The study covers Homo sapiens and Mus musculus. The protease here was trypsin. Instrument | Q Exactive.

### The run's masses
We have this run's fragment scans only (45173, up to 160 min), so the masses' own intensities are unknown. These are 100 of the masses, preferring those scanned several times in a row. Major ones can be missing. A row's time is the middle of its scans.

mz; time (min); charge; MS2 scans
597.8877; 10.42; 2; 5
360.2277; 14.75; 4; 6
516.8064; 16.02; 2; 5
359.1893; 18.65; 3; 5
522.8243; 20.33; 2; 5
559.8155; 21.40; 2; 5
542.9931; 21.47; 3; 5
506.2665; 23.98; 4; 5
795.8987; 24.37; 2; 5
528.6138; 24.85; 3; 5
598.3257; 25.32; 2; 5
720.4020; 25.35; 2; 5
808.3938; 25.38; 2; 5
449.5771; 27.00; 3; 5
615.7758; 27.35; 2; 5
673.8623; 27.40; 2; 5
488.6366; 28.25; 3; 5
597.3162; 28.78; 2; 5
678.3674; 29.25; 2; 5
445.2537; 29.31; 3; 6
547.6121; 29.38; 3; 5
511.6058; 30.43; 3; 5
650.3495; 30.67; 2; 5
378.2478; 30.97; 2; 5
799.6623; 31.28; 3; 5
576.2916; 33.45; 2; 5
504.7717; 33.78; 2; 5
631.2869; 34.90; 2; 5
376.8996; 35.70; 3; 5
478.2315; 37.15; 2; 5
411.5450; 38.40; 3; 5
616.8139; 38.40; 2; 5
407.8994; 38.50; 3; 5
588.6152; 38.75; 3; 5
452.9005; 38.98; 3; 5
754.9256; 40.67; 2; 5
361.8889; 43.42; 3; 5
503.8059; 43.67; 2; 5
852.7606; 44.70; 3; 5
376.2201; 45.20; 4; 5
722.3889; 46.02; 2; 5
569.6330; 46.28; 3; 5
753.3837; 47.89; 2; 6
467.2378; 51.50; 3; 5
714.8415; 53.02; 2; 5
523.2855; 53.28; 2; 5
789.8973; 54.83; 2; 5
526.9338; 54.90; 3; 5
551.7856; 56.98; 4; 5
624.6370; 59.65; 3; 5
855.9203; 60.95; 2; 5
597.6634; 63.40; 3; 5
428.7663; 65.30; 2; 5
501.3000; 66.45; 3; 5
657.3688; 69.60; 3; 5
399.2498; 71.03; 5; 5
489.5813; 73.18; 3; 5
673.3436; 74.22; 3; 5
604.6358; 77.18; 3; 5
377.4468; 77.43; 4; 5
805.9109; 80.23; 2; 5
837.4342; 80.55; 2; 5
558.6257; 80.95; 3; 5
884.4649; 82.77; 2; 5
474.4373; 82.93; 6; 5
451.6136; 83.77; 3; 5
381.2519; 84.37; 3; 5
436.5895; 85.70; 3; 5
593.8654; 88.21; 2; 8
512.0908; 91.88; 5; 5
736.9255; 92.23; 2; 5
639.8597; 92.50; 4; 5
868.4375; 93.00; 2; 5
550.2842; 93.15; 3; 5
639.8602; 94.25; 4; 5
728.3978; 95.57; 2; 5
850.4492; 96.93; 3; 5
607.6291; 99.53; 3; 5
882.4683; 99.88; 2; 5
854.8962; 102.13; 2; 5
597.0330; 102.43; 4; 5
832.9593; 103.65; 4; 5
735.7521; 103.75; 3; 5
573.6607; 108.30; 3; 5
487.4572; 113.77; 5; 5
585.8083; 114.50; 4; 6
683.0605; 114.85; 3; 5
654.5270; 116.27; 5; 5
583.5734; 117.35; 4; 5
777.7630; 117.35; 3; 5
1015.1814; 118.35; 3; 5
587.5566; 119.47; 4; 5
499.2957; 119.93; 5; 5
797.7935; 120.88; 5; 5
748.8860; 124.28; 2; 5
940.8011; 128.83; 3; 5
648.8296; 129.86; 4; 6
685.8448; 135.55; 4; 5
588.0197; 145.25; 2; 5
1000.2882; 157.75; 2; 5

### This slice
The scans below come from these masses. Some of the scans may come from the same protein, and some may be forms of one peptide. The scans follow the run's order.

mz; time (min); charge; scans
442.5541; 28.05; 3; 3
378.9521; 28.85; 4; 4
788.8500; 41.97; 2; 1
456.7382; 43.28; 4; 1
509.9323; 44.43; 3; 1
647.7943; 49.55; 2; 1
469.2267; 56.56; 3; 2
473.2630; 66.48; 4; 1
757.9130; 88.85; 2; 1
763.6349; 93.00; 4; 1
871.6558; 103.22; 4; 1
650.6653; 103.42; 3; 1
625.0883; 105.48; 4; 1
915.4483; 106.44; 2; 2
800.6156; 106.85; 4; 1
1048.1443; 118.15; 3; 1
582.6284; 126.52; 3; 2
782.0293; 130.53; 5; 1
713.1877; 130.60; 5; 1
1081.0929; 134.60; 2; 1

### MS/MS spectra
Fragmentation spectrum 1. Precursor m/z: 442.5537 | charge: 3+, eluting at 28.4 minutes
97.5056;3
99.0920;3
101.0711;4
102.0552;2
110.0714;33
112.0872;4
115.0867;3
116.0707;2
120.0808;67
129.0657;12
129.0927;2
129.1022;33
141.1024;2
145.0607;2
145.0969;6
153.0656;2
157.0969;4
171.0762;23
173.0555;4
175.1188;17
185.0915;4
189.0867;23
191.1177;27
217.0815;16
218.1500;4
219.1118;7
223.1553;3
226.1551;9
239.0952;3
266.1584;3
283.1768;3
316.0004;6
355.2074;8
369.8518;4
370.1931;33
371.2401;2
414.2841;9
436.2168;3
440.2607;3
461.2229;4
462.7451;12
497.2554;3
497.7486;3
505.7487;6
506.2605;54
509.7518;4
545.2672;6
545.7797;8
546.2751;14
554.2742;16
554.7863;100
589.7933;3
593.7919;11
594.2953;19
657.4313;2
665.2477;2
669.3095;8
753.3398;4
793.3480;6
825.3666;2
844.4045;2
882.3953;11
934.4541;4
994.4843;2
Proposed peptide: FAPKGPEEDHKA
Certainty: 0.99
Ion assignments:
- 102.0552: immonium E
- 110.0714: immonium H
- 120.0808: immonium F
- 191.1177: a2
- 218.1500: y2
- 219.1118: b2
- 283.1768: int PKG
- 355.2074: y3
- 369.8518: y10^3
- 505.7487: y9^2
- 545.2672: y10-H2O^2
- 554.2742: y10^2
- 589.7933: y11^2
- 825.3666: y7
- 882.3953: y8

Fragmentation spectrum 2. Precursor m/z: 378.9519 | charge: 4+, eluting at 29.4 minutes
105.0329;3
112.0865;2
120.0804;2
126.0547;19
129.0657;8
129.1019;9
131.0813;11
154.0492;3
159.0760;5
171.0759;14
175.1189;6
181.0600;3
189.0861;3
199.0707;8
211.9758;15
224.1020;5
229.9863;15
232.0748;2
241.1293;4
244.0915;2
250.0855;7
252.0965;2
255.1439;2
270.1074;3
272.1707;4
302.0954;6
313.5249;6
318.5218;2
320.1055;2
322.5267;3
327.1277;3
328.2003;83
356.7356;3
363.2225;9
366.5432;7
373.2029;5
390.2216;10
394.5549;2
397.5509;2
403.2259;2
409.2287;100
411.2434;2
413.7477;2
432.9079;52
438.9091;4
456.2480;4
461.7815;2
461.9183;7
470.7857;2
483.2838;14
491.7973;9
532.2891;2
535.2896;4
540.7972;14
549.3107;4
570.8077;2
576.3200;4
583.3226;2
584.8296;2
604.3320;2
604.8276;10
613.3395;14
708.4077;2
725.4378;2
Proposed peptide: ESAGADTRPTVRPR
Certainty: 0.99
Ion assignments:
- 112.0865: immonium R-NH3
- 129.0657: int AG
- 131.0813: int SA-CO
- 159.0760: int SA
- 175.1189: y1
- 189.0861: a2
- 199.0707: b2-H2O
- 244.0915: int GAD
- 255.1439: y2-NH3
- 270.1074: b3-H2O
- 272.1707: y2
- 327.1277: b4-H2O
- 328.2003: y8^3
- 363.2225: y6^2
- 366.5432: y9^3
- 390.2216: y10^3
- 409.2287: y11^3
- 411.2434: y3-NH3
- 432.9079: y12^3
- 461.9183: y13^3
- 483.2838: y8-NH3^2
- 491.7973: y8^2
- 540.7972: y9-NH3^2
- 549.3107: y9^2
- 576.3200: y10-NH3^2
- 584.8296: y10^2
- 604.3320: y11-H2O^2
- 604.8276: y11-NH3^2
- 613.3395: y11^2
- 708.4077: y6-NH3
- 725.4378: y6

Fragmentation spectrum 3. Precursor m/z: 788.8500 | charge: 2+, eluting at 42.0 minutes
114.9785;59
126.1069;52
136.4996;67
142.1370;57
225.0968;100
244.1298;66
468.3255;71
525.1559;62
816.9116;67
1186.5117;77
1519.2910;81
Proposed peptide: [Gln->pyro-Glu]-QFSAWPEIEDFPQ
Certainty: 0.25
Ion assignments:
- 244.1298: y2
- 1186.5117: b10

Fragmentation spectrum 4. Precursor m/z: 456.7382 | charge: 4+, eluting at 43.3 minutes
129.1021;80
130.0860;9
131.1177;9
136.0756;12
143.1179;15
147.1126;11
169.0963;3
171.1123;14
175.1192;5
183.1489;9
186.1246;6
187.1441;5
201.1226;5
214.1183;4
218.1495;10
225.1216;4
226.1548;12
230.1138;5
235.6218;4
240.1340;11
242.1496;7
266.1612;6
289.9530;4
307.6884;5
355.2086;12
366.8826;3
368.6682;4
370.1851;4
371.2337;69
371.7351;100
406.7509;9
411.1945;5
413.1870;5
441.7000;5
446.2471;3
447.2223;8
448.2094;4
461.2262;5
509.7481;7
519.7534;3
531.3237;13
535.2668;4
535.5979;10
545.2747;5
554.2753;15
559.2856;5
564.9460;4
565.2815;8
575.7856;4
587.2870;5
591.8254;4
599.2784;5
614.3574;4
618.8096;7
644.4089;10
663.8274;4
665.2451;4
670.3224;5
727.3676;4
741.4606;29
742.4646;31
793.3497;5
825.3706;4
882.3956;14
Against scan 1, this peptide measures about 498.28 Da heavier. The peaks in common include scan 1's y2, y3, y7, y8 and y10^2.
Proposed peptide: LQEKFAPKGPEEDHKA
Certainty: 0.90
Ion assignments:
- 201.1226: y2-NH3
- 218.1495: y2
- 225.1216: b2-NH3
- 235.6218: y4^2
- 242.1496: b2
- 355.2086: y3
- 413.1870: y7^2
- 441.7000: y8^2
- 545.2747: y10-H2O^2
- 554.2753: y10^2
- 599.2784: y5
- 727.3676: y13^2
- 825.3706: y7
- 882.3956: y8

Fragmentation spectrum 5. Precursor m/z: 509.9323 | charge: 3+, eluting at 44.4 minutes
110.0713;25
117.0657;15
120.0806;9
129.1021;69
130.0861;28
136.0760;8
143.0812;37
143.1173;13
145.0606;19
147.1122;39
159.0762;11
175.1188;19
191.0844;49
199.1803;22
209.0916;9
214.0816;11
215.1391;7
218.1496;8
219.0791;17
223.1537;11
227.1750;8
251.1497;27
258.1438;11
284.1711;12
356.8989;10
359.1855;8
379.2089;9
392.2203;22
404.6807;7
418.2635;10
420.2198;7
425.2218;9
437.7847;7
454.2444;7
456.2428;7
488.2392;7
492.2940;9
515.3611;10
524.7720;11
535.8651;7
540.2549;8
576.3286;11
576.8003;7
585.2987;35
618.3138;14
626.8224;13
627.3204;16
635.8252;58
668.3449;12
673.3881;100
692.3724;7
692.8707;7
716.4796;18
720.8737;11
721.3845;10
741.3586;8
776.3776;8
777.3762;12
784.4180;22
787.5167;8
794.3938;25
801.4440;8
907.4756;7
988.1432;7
Proposed peptide: SGITGTTNKKDFMK
Certainty: 0.99
Ion assignments:
- 117.0657: a2
- 120.0806: immonium F
- 129.1021: y1-H2O
- 130.0861: y1-NH3
- 145.0606: b2
- 147.1122: y1
- 258.1438: b3
- 359.1855: b4
- 425.2218: y3
- 540.2549: y4
- 576.8003: y10-NH3^2
- 585.2987: y10^2
- 618.3138: b7
- 626.8224: y11-H2O^2
- 627.3204: y11-NH3^2
- 635.8252: y11^2
- 668.3449: y5
- 692.3724: y12^2
- 692.8707: y12^2+i
- 720.8737: y13^2

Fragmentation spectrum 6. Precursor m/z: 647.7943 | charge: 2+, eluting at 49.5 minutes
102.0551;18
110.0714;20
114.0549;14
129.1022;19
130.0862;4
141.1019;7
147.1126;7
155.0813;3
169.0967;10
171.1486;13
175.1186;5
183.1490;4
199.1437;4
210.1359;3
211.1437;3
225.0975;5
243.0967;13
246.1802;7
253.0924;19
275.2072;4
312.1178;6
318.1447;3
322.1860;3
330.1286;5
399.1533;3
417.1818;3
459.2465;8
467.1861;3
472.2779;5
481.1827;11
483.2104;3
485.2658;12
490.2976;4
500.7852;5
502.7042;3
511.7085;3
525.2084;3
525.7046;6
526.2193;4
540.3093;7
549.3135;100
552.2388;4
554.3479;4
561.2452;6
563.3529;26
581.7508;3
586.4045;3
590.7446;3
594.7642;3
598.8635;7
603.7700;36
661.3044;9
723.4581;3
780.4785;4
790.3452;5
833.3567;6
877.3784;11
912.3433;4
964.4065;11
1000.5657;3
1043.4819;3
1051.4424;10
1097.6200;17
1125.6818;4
Proposed peptide: unidentified
Part of the spectrum fits: VVPGYGHAVLRK (2+), giving y1 147.1126, b2 199.1437, y5 586.4045, y6 723.4581, y7 780.4785, y9 1000.5657, y10 1097.6200

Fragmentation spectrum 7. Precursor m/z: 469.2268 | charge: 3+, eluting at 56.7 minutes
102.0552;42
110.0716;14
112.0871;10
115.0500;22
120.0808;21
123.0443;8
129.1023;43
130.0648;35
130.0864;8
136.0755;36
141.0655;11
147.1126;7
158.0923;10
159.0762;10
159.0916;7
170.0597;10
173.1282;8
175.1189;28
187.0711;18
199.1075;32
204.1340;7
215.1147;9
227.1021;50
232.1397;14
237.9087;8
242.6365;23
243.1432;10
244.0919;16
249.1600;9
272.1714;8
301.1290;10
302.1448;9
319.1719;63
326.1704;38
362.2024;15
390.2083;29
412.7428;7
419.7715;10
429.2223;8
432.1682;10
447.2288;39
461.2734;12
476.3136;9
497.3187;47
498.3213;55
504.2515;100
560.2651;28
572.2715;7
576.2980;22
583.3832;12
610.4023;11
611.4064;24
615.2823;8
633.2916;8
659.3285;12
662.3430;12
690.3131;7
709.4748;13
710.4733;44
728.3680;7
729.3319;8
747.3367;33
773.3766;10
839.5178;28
Proposed peptide: ISSLSGGGGGGSGGGGGGK
Certainty: 0.90
Ion assignments:
- 129.1023: y1-H2O
- 130.0864: y1-NH3
- 147.1126: y1
- 173.1282: a2
- 204.1340: y2
- 243.1432: y3-H2O
- 615.2823: y9-H2O
- 633.2916: y9
- 659.3285: b8
- 690.3131: y10
- 729.3319: y11-H2O
- 747.3367: y11
- 773.3766: b10

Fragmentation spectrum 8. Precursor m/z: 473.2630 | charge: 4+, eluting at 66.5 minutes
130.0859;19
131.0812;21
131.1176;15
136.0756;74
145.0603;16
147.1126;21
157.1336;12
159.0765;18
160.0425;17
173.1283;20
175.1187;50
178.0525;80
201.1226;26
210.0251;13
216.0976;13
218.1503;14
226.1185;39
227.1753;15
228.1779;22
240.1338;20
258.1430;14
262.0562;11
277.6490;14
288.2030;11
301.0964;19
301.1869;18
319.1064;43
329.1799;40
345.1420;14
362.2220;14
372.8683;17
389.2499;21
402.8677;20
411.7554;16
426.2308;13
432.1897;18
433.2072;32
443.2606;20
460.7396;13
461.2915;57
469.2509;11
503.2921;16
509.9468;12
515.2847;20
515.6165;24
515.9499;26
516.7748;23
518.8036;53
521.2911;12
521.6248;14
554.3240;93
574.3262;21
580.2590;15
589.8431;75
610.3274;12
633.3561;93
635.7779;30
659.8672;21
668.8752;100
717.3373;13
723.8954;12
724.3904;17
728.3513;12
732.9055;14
Proposed peptide: LSGAPQASAADVVVVHGRR
Certainty: 0.99
Ion assignments:
- 130.0859: y3^3
- 131.0812: int AS-CO
- 145.0603: int SG
- 159.0765: int AS
- 173.1283: a2
- 175.1187: y1
- 201.1226: b2
- 216.0976: int SGA
- 226.1185: int PQ
- 240.1338: b3-H2O
- 258.1430: b3
- 301.1869: a4
- 329.1799: b4
- 345.1420: int SAAD
- 362.2220: y6^2
- 411.7554: y7^2
- 426.2308: b5
- 461.2915: y8^2
- 518.8036: y9^2
- 521.2911: y15^3
- 521.6248: y15^3+i
- 554.3240: y10^2
- 589.8431: y11^2
- 633.3561: y12^2
- 659.8672: y13-H2O^2
- 668.8752: y13^2
- 723.8954: y14-H2O^2
- 724.3904: y14-NH3^2
- 732.9055: y14^2

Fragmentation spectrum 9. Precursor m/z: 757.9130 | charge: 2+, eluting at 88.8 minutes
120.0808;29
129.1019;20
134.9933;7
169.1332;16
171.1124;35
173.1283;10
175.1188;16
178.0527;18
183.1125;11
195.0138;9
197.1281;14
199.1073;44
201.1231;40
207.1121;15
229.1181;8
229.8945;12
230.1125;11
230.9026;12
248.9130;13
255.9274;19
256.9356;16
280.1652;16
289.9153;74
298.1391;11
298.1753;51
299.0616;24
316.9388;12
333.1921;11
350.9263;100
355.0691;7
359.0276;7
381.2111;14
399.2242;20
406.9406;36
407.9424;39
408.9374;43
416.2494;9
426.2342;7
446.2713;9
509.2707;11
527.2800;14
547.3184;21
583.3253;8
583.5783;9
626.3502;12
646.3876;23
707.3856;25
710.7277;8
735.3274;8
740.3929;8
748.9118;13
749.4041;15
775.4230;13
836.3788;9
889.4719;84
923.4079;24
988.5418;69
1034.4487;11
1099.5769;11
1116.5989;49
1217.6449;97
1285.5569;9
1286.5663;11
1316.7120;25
Proposed peptide: TPVTQVNEVTGTLR
Certainty: 0.99
Ion assignments:
- 169.1332: int PV-CO
- 171.1124: a2
- 173.1283: int VT-CO
- 175.1188: y1
- 183.1125: int VT-H2O
- 197.1281: int PV
- 199.1073: b2
- 201.1231: int VT
- 229.1181: int EV
- 230.1125: int TQ
- 280.1652: b3-H2O
- 298.1753: b3
- 381.2111: b4-H2O
- 399.2242: b4
- 426.2342: int PVTQ
- 446.2713: y4
- 509.2707: b5-H2O
- 527.2800: b5
- 547.3184: y5
- 626.3502: b6
- 646.3876: y6
- 707.3856: y13^2
- 740.3929: b7
- 748.9118: precursor-H2O^2
- 749.4041: precursor-NH3^2
- 775.4230: y7
- 889.4719: y8
- 988.5418: y9
- 1099.5769: y10-NH3
- 1116.5989: y10
- 1217.6449: y11
- 1316.7120: y12

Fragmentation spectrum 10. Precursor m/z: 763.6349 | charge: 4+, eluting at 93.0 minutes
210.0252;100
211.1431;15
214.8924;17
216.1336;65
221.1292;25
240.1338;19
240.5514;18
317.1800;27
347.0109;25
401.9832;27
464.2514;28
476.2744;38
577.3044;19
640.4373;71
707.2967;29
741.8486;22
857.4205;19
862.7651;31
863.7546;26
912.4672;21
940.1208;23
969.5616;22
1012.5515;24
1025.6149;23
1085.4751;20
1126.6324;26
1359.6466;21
Proposed peptide: SKTFPAC[Carbamidomethyl]DGSHNKHNELTGDNVGPLILK selected as M+2
Certainty: 0.50
Ion assignments:
- 216.1336: b2
- 317.1800: b3
- 464.2514: b4
- 476.2744: y9-NH3^2
- 640.4373: y6
- 862.7651: y24^3
- 1025.6149: y10
- 1126.6324: y11

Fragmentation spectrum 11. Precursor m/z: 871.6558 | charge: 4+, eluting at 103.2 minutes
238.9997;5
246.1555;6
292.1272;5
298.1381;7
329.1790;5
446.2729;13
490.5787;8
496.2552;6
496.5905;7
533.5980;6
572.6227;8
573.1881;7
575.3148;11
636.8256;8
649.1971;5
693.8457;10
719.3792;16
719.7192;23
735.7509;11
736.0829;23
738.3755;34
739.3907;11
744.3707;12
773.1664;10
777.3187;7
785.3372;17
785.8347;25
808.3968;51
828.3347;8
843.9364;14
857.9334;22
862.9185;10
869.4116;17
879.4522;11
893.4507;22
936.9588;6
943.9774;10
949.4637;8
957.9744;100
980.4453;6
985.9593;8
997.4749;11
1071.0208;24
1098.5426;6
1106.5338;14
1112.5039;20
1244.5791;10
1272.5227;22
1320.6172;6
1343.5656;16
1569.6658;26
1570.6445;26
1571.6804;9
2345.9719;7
Proposed peptide: QRVAQAFREGENTQVAEPEAC[Carbamidomethyl]DQMYESLAR
Certainty: 0.99
Ion assignments:
- 246.1555: y2
- 298.1381: int AEP
- 329.1790: int TQV
- 446.2729: y4
- 575.3148: y5
- 636.8256: b11^2
- 693.8457: b12^2
- 738.3755: y6
- 744.3707: b13^2
- 785.3372: y13^2
- 785.8347: y13^2+i
- 808.3968: b14^2
- 857.9334: b15^2
- 869.4116: y7
- 893.4507: b16^2
- 949.4637: b17-NH3^2
- 957.9744: b17^2
- 980.4453: y8-NH3
- 997.4749: y8
- 1071.0208: b19^2
- 1106.5338: b20^2
- 1112.5039: y9
- 1272.5227: y10
- 1343.5656: y11
- 1569.6658: y13

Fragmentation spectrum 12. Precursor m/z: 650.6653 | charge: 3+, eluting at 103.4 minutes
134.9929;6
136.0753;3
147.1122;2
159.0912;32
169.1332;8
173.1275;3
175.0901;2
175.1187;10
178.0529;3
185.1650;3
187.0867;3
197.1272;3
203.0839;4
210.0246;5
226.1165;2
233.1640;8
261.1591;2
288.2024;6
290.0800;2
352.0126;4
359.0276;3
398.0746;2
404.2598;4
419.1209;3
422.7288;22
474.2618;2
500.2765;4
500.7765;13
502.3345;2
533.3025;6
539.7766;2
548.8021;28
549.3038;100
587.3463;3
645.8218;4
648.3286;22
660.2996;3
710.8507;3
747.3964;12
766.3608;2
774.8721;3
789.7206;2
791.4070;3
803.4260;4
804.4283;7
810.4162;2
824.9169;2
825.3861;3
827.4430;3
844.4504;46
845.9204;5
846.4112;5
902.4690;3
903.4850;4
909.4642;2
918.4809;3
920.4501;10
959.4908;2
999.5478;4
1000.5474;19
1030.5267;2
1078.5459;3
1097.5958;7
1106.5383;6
Proposed peptide: FLKLC[Carbamidomethyl]EEWPVDETKR
Certainty: 0.99
Ion assignments:
- 159.0912: immonium W
- 175.1187: y1
- 233.1640: a2
- 261.1591: b2
- 404.2598: y3
- 419.1209: int C[Carbamidomethyl]EE
- 422.7288: y7^2
- 502.3345: b4
- 533.3025: y4
- 648.3286: y5
- 747.3964: y6
- 791.4070: b6
- 844.4504: y7
- 920.4501: b7
- 1030.5267: y8
- 1106.5383: b8

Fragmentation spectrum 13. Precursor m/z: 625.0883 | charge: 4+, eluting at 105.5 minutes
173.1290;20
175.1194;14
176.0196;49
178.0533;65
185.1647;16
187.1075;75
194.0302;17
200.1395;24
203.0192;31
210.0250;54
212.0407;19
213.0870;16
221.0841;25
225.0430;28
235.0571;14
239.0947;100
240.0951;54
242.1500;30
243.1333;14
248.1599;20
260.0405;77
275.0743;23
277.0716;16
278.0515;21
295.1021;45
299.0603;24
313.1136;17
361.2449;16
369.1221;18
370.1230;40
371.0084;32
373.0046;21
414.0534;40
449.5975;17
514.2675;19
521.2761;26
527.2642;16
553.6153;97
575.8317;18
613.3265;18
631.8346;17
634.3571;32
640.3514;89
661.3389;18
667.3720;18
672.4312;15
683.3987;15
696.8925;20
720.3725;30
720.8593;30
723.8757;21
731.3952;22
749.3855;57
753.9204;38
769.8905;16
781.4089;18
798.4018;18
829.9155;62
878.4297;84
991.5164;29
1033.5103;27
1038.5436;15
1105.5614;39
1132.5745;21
Proposed peptide: IQKENPKVVNEINIEDLC[Carbamidomethyl]LTK
Certainty: 0.99
Ion assignments:
- 242.1500: b2
- 248.1599: y2
- 361.2449: y3
- 521.2761: y4
- 575.8317: b10^2
- 613.3265: b5
- 631.8346: b11-NH3^2
- 634.3571: y5
- 640.3514: b11^2
- 696.8925: b12^2
- 749.3855: y6
- 753.9204: b13^2
- 878.4297: y7
- 991.5164: y8
- 1105.5614: y9

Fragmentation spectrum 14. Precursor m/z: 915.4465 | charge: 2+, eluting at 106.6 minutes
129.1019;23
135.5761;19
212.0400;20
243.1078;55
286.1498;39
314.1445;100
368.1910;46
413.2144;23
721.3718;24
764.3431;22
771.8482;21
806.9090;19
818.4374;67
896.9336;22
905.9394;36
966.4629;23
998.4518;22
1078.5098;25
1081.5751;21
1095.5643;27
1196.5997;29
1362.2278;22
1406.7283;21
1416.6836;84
Proposed peptide: no peptide assigned

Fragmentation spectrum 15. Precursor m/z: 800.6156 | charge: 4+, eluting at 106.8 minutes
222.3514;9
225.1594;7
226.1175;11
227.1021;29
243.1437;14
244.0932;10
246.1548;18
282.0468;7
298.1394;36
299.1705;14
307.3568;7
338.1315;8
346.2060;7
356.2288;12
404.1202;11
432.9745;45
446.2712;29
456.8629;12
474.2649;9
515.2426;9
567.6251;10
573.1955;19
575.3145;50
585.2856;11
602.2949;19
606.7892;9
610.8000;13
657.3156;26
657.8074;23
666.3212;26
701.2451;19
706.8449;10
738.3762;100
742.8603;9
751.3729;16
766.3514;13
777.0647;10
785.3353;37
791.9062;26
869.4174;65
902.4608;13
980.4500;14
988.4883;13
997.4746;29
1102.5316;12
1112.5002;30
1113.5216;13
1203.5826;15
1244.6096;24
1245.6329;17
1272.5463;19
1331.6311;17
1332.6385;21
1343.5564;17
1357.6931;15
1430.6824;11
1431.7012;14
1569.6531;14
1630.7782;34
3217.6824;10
Relative to scan 11, this peptide measures about 284.16 Da lighter. Recurring here: scan 11's y6, y7, y8, y9, y10, y11, y13 and y13^2. Shifted by that mass, divided by the ion's charge: that scan's b13^2 to 602.2949 (b11^2 here), b14^2 to 666.3212 (b12^2 here), b16^2 to 751.3729 (b14^2 here).
Proposed peptide: VAQAFREGENTQVAEPEAC[Carbamidomethyl]DQMYESLAR
Certainty: 0.99
Ion assignments:
- 227.1021: int EP
- 244.0932: int EN
- 246.1548: y2
- 298.1394: int AEP
- 299.1705: b3
- 404.1202: int C[Carbamidomethyl]DQ
- 446.2712: y4
- 573.1955: int PEAC[Carbamidomethyl]D
- 575.3145: y5
- 602.2949: b11^2
- 657.3156: b12-H2O^2
- 657.8074: b12-NH3^2
- 666.3212: b12^2
- 706.8449: b13-H2O^2
- 738.3762: y6
- 742.8603: b14-NH3^2
- 751.3729: b14^2
- 785.3353: y13^2
- 869.4174: y7
- 980.4500: y8-NH3
- 988.4883: b9
- 997.4746: y8
- 1102.5316: b10
- 1112.5002: y9
- 1203.5826: b11
- 1272.5463: y10
- 1331.6311: b12
- 1332.6385: b12+i
- 1343.5564: y11
- 1430.6824: b13
- 1569.6531: y13
- 1630.7782: b15

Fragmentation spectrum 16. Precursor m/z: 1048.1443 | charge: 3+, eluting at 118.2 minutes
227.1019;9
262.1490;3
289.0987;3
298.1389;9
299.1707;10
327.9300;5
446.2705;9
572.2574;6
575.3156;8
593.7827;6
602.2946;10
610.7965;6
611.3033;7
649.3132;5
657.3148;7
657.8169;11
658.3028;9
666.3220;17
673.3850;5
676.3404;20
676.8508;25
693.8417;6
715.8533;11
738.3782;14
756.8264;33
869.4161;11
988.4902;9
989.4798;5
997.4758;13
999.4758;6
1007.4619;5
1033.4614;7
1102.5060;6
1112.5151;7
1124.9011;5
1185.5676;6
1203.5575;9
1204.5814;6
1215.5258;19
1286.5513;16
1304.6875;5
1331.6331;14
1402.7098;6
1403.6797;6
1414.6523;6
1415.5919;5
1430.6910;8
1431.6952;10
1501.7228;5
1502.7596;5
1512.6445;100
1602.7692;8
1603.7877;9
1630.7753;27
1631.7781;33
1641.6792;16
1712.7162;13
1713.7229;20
Compared with scan 15, this peptide measures about 57.02 Da lighter. The peaks in common include that scan's b13, b15, y4, y5, y6, y7, y8 and y9. Shifted by that mass, divided by the ion's charge: that scan's y10 to 1215.5258, y11 to 1286.5513, y13 to 1512.6445, y13^2 to 756.8264.
Proposed peptide: VAQAFREGENTQVAEPEACDQMYESLAR
Certainty: 0.99
Ion assignments:
- 227.1019: int EP
- 298.1389: int AEP
- 299.1707: b3
- 446.2705: y4
- 575.3156: y5
- 593.7827: b11-NH3^2
- 602.2946: b11^2
- 657.3148: b12-H2O^2
- 657.8169: b12-NH3^2
- 666.3220: b12^2
- 673.3850: b6
- 715.8533: b13^2
- 738.3782: y6
- 756.8264: y13^2
- 869.4161: y7
- 988.4902: b9
- 997.4758: y8
- 1007.4619: b19-NH3^2
- 1112.5151: y9
- 1185.5676: b11-H2O
- 1203.5575: b11
- 1215.5258: y10
- 1286.5513: y11
- 1331.6331: b12
- 1402.7098: a13
- 1415.5919: y12
- 1430.6910: b13
- 1431.6952: b13+i
- 1501.7228: b14
- 1512.6445: y13
- 1630.7753: b15
- 1631.7781: b15+i
- 1641.6792: y14
- 1712.7162: y15
- 1713.7229: y15+i

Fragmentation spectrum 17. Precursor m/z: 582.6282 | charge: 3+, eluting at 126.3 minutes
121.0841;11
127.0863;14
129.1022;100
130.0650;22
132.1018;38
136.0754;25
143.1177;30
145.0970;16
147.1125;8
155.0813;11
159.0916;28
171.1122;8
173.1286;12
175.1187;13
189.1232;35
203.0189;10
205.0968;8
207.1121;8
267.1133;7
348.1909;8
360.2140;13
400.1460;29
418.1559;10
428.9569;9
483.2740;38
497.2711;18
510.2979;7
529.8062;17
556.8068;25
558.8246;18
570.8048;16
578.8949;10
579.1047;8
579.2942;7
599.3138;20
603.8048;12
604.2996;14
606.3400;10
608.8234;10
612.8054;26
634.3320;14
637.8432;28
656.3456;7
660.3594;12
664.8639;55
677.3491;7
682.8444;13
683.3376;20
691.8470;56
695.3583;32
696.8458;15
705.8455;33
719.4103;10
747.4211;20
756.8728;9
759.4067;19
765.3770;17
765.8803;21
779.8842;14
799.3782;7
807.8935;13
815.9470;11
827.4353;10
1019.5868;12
Proposed peptide: QSSDPRRGGVPSWFGL
Certainty: 0.90
Ion assignments:
- 132.1018: y1
- 159.0916: immonium W
- 171.1122: y2-H2O
- 189.1232: y2
- 400.1460: b4-H2O
- 418.1559: b4
- 603.8048: b12-H2O^2
- 604.2996: b12-NH3^2
- 612.8054: b12^2
- 656.3456: y12-NH3^2
- 664.8639: y12^2
- 696.8458: b13-H2O^2
- 705.8455: b13^2
- 799.3782: b15-NH3^2
- 807.8935: b15^2

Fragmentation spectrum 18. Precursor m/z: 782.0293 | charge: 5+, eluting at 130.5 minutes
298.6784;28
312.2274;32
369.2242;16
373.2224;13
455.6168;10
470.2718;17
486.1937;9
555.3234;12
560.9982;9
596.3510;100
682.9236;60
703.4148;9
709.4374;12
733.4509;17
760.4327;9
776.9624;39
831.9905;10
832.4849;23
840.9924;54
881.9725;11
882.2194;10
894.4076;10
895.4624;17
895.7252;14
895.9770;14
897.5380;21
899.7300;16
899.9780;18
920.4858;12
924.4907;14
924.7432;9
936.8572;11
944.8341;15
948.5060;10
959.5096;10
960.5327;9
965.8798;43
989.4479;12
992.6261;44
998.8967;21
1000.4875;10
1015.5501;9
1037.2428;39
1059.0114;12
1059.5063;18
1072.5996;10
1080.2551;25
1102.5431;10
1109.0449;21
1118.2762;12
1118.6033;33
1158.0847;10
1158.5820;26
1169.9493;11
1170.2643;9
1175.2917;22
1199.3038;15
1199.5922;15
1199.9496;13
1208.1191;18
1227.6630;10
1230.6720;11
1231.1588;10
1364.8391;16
Proposed peptide: IVVAGNNEDVSFSRPADLDLIQSTPFKPLALKTPPR
Certainty: 0.90
Ion assignments:
- 312.2274: b3
- 369.2242: y3
- 373.2224: int PFK
- 455.6168: y12^3
- 470.2718: y4
- 560.9982: y15^3
- 682.9236: y12^2
- 733.4509: y13^2
- 776.9624: y14^2
- 831.9905: y15-H2O^2
- 832.4849: y15-NH3^2
- 840.9924: y15^2
- 897.5380: y16^2
- 936.8572: y25^3
- 965.8798: y26^3
- 992.6261: y9
- 998.8967: y27^3
- 1000.4875: b19^2
- 1037.2428: y28^3
- 1080.2551: y29^3
- 1118.2762: y30^3
- 1118.6033: y30^3+i
- 1175.2917: y32^3
- 1364.8391: y12

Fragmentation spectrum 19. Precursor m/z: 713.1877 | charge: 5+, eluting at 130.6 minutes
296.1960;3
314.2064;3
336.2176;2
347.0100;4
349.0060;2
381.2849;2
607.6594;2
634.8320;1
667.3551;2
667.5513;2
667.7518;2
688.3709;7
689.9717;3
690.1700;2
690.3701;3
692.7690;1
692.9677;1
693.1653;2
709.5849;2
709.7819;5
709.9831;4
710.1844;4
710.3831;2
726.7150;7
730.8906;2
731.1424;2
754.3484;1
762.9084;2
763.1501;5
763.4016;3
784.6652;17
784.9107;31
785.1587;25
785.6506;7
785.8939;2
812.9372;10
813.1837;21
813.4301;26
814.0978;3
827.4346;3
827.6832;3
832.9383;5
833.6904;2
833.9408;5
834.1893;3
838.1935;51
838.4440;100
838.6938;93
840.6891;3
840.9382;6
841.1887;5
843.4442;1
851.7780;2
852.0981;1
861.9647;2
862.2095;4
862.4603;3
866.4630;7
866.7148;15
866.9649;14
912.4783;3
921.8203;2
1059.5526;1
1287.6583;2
Proposed peptide: VLTLSERPLDFLDLERPPTTPQNEEIRAVGR
Certainty: 0.90
Ion assignments:
- 296.1960: b3-H2O
- 314.2064: b3
- 336.2176: y6^2
- 607.6594: y16^3
- 634.8320: y11^2
- 688.3709: y18^3
- 709.5849: precursor-H2O^5
- 709.7819: precursor-NH3^5
- 709.9831: precursor-NH3^5+i
- 710.1844: precursor-NH3^5+2i
- 710.3831: precursor-NH3^5+3i
- 726.7150: y19^3
- 813.4301: y21^3
- 832.9383: y15^2
- 851.7780: y22^3
- 862.4603: b15-H2O^2
- 912.4783: y8-NH3
- 921.8203: y24^3

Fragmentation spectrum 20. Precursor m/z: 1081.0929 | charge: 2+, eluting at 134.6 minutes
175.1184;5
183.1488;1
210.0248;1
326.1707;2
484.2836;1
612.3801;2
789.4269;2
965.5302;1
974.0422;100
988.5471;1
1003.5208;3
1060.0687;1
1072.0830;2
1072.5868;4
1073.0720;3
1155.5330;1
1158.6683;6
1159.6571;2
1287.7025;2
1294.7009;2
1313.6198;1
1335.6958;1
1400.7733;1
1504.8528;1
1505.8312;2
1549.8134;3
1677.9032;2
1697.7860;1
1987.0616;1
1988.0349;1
Proposed peptide: VDLRNYLEGIYNVPVAAVR
Certainty: 0.90
Ion assignments:
- 175.1184: y1
- 484.2836: b4
- 612.3801: y6
- 965.5302: y17-NH3^2
- 974.0422: y17^2
- 988.5471: y9
- 1003.5208: b8
- 1072.0830: precursor-H2O^2
- 1072.5868: precursor-NH3^2
- 1158.6683: y11
- 1287.7025: y12
- 1400.7733: y13
- 1549.8134: b13
- 1677.9032: y15
- 1987.0616: b18

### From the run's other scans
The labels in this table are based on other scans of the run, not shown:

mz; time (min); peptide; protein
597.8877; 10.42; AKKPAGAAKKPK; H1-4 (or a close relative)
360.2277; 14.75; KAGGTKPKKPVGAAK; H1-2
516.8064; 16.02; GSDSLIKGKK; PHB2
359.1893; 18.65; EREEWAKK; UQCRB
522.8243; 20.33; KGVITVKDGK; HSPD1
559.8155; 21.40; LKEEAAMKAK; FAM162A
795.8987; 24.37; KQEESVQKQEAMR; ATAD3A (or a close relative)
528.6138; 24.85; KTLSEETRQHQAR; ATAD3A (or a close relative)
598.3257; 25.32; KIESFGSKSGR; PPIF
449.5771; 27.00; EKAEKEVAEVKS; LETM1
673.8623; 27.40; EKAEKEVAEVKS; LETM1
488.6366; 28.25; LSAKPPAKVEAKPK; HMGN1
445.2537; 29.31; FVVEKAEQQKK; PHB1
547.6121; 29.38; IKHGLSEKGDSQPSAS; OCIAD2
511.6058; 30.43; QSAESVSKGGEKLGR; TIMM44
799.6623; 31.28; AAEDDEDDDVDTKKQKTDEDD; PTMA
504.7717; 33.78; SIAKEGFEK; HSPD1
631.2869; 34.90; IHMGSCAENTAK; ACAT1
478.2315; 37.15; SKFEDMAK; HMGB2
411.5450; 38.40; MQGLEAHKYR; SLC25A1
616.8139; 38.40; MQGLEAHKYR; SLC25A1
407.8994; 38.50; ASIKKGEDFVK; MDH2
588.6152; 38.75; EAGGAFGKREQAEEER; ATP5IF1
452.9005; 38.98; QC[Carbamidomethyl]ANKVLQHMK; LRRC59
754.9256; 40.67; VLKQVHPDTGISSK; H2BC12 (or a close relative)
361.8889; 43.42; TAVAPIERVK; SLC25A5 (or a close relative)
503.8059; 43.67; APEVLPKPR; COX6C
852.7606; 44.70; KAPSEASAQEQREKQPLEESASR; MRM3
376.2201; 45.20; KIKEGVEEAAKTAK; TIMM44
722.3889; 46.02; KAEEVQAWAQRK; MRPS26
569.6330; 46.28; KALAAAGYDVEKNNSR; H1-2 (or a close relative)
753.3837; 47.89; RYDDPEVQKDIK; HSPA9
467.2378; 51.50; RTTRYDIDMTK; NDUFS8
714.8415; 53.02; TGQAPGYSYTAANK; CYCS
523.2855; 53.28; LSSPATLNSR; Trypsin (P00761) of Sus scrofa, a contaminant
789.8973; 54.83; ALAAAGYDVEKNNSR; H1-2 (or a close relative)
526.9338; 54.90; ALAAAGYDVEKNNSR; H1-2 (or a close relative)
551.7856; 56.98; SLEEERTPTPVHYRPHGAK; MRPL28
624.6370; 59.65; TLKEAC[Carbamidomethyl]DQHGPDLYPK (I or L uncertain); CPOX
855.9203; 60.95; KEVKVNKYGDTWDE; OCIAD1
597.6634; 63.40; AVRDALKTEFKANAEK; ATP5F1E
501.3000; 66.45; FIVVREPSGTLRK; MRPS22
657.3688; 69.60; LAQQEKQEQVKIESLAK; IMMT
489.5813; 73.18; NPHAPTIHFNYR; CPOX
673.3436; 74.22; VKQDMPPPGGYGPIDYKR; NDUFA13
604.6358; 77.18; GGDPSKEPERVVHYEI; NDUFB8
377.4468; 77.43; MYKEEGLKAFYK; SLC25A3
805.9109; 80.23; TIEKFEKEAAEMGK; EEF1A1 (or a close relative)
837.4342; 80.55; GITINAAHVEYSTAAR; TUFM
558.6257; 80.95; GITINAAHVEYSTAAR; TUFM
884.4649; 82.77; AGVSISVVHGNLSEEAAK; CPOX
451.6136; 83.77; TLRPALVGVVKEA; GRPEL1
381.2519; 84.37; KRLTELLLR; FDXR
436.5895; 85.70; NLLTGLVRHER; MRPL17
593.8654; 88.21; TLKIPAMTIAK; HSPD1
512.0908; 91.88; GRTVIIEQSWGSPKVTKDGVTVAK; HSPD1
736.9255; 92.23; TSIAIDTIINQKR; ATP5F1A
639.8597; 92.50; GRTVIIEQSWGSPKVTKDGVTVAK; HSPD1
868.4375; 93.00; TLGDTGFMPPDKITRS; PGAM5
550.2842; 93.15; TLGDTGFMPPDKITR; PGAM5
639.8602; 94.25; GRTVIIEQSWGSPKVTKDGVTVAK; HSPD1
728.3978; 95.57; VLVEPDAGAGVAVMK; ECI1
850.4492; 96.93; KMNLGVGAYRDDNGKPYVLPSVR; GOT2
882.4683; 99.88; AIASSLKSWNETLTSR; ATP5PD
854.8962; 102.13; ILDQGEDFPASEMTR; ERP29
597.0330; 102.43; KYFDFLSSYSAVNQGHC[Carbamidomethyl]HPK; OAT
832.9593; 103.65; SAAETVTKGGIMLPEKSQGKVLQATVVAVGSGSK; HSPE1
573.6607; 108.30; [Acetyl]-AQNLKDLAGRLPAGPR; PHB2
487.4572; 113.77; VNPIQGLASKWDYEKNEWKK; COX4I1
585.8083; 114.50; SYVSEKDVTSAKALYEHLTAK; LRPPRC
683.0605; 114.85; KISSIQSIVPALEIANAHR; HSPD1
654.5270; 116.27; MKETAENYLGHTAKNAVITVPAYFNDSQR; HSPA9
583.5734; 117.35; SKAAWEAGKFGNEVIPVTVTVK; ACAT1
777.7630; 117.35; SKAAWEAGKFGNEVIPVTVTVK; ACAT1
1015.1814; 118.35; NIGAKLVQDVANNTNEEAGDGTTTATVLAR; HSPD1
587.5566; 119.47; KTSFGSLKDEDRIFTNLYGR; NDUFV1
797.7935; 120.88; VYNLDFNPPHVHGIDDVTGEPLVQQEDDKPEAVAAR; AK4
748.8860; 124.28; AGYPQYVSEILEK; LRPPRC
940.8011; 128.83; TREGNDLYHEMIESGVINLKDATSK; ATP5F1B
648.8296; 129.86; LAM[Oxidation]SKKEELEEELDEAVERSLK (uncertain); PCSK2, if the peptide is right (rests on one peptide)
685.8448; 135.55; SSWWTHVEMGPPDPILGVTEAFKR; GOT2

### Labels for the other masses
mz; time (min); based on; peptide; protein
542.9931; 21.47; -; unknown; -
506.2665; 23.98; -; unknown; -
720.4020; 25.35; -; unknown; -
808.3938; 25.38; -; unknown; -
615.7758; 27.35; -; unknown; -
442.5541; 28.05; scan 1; FAPKGPEEDHKA; UQCC2
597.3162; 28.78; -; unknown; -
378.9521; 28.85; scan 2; ESAGADTRPTVRPR; NDUFS3
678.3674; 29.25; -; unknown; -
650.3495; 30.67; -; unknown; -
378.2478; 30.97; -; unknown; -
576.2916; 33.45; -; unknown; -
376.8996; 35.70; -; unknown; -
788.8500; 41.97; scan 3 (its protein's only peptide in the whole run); [Gln->pyro-Glu]-QFSAWPEIEDFPQ (only a guess); Fer1l5, if the peptide is right (rests on one peptide)
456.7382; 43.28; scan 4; LQEKFAPKGPEEDHKA; UQCC2
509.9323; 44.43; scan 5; SGITGTTNKKDFMK; CEP57
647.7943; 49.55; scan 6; unknown; -
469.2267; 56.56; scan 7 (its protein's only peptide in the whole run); ISSLSGGGGGGSGGGGGGK; Chd3 (rests on one peptide)
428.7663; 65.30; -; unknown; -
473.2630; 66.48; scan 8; LSGAPQASAADVVVVHGRR; ACAA1
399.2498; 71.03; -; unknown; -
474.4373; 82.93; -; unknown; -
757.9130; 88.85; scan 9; TPVTQVNEVTGTLR; MRPL49
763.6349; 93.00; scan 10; SKTFPAC[Carbamidomethyl]DGSHNKHNELTGDNVGPLILK selected as M+2 (only a guess); CISD2, if the peptide is right
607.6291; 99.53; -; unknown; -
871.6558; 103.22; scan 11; QRVAQAFREGENTQVAEPEAC[Carbamidomethyl]DQMYESLAR; UQCC2
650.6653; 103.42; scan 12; FLKLC[Carbamidomethyl]EEWPVDETKR; UQCC2
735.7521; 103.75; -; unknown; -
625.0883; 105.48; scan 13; IQKENPKVVNEINIEDLC[Carbamidomethyl]LTK; CISD2
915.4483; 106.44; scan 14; unknown; -
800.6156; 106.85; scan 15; VAQAFREGENTQVAEPEAC[Carbamidomethyl]DQMYESLAR; UQCC2
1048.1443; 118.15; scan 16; VAQAFREGENTQVAEPEACDQMYESLAR; UQCC2
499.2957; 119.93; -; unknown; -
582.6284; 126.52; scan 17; QSSDPRRGGVPSWFGL; MRPL23
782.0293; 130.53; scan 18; IVVAGNNEDVSFSRPADLDLIQSTPFKPLALKTPPR; MFF
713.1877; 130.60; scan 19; VLTLSERPLDFLDLERPPTTPQNEEIRAVGR; MFF
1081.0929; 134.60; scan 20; VDLRNYLEGIYNVPVAAVR; MRPL23
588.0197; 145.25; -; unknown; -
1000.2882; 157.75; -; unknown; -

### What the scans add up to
- Scans 1, 4, 11, 12, 15 and 16: 5 peptides of Ubiquinol-cytochrome c reductase complex assembly factor 2 (UQCC2, Q9BRT2). These scans cover residues 9-23, 33-62 and 111-126 of its 126 residues.
- Scans 17 and 20: 2 peptides of Large ribosomal subunit protein uL23m (MRPL23, Q16540). These scans cover residues 51-69 and 138-153 of its 153 residues.
- Scans 18 and 19: 2 peptides of Mitochondrial fission factor (MFF, Q9GZY8). These scans cover residues 83-149 of its 342 residues.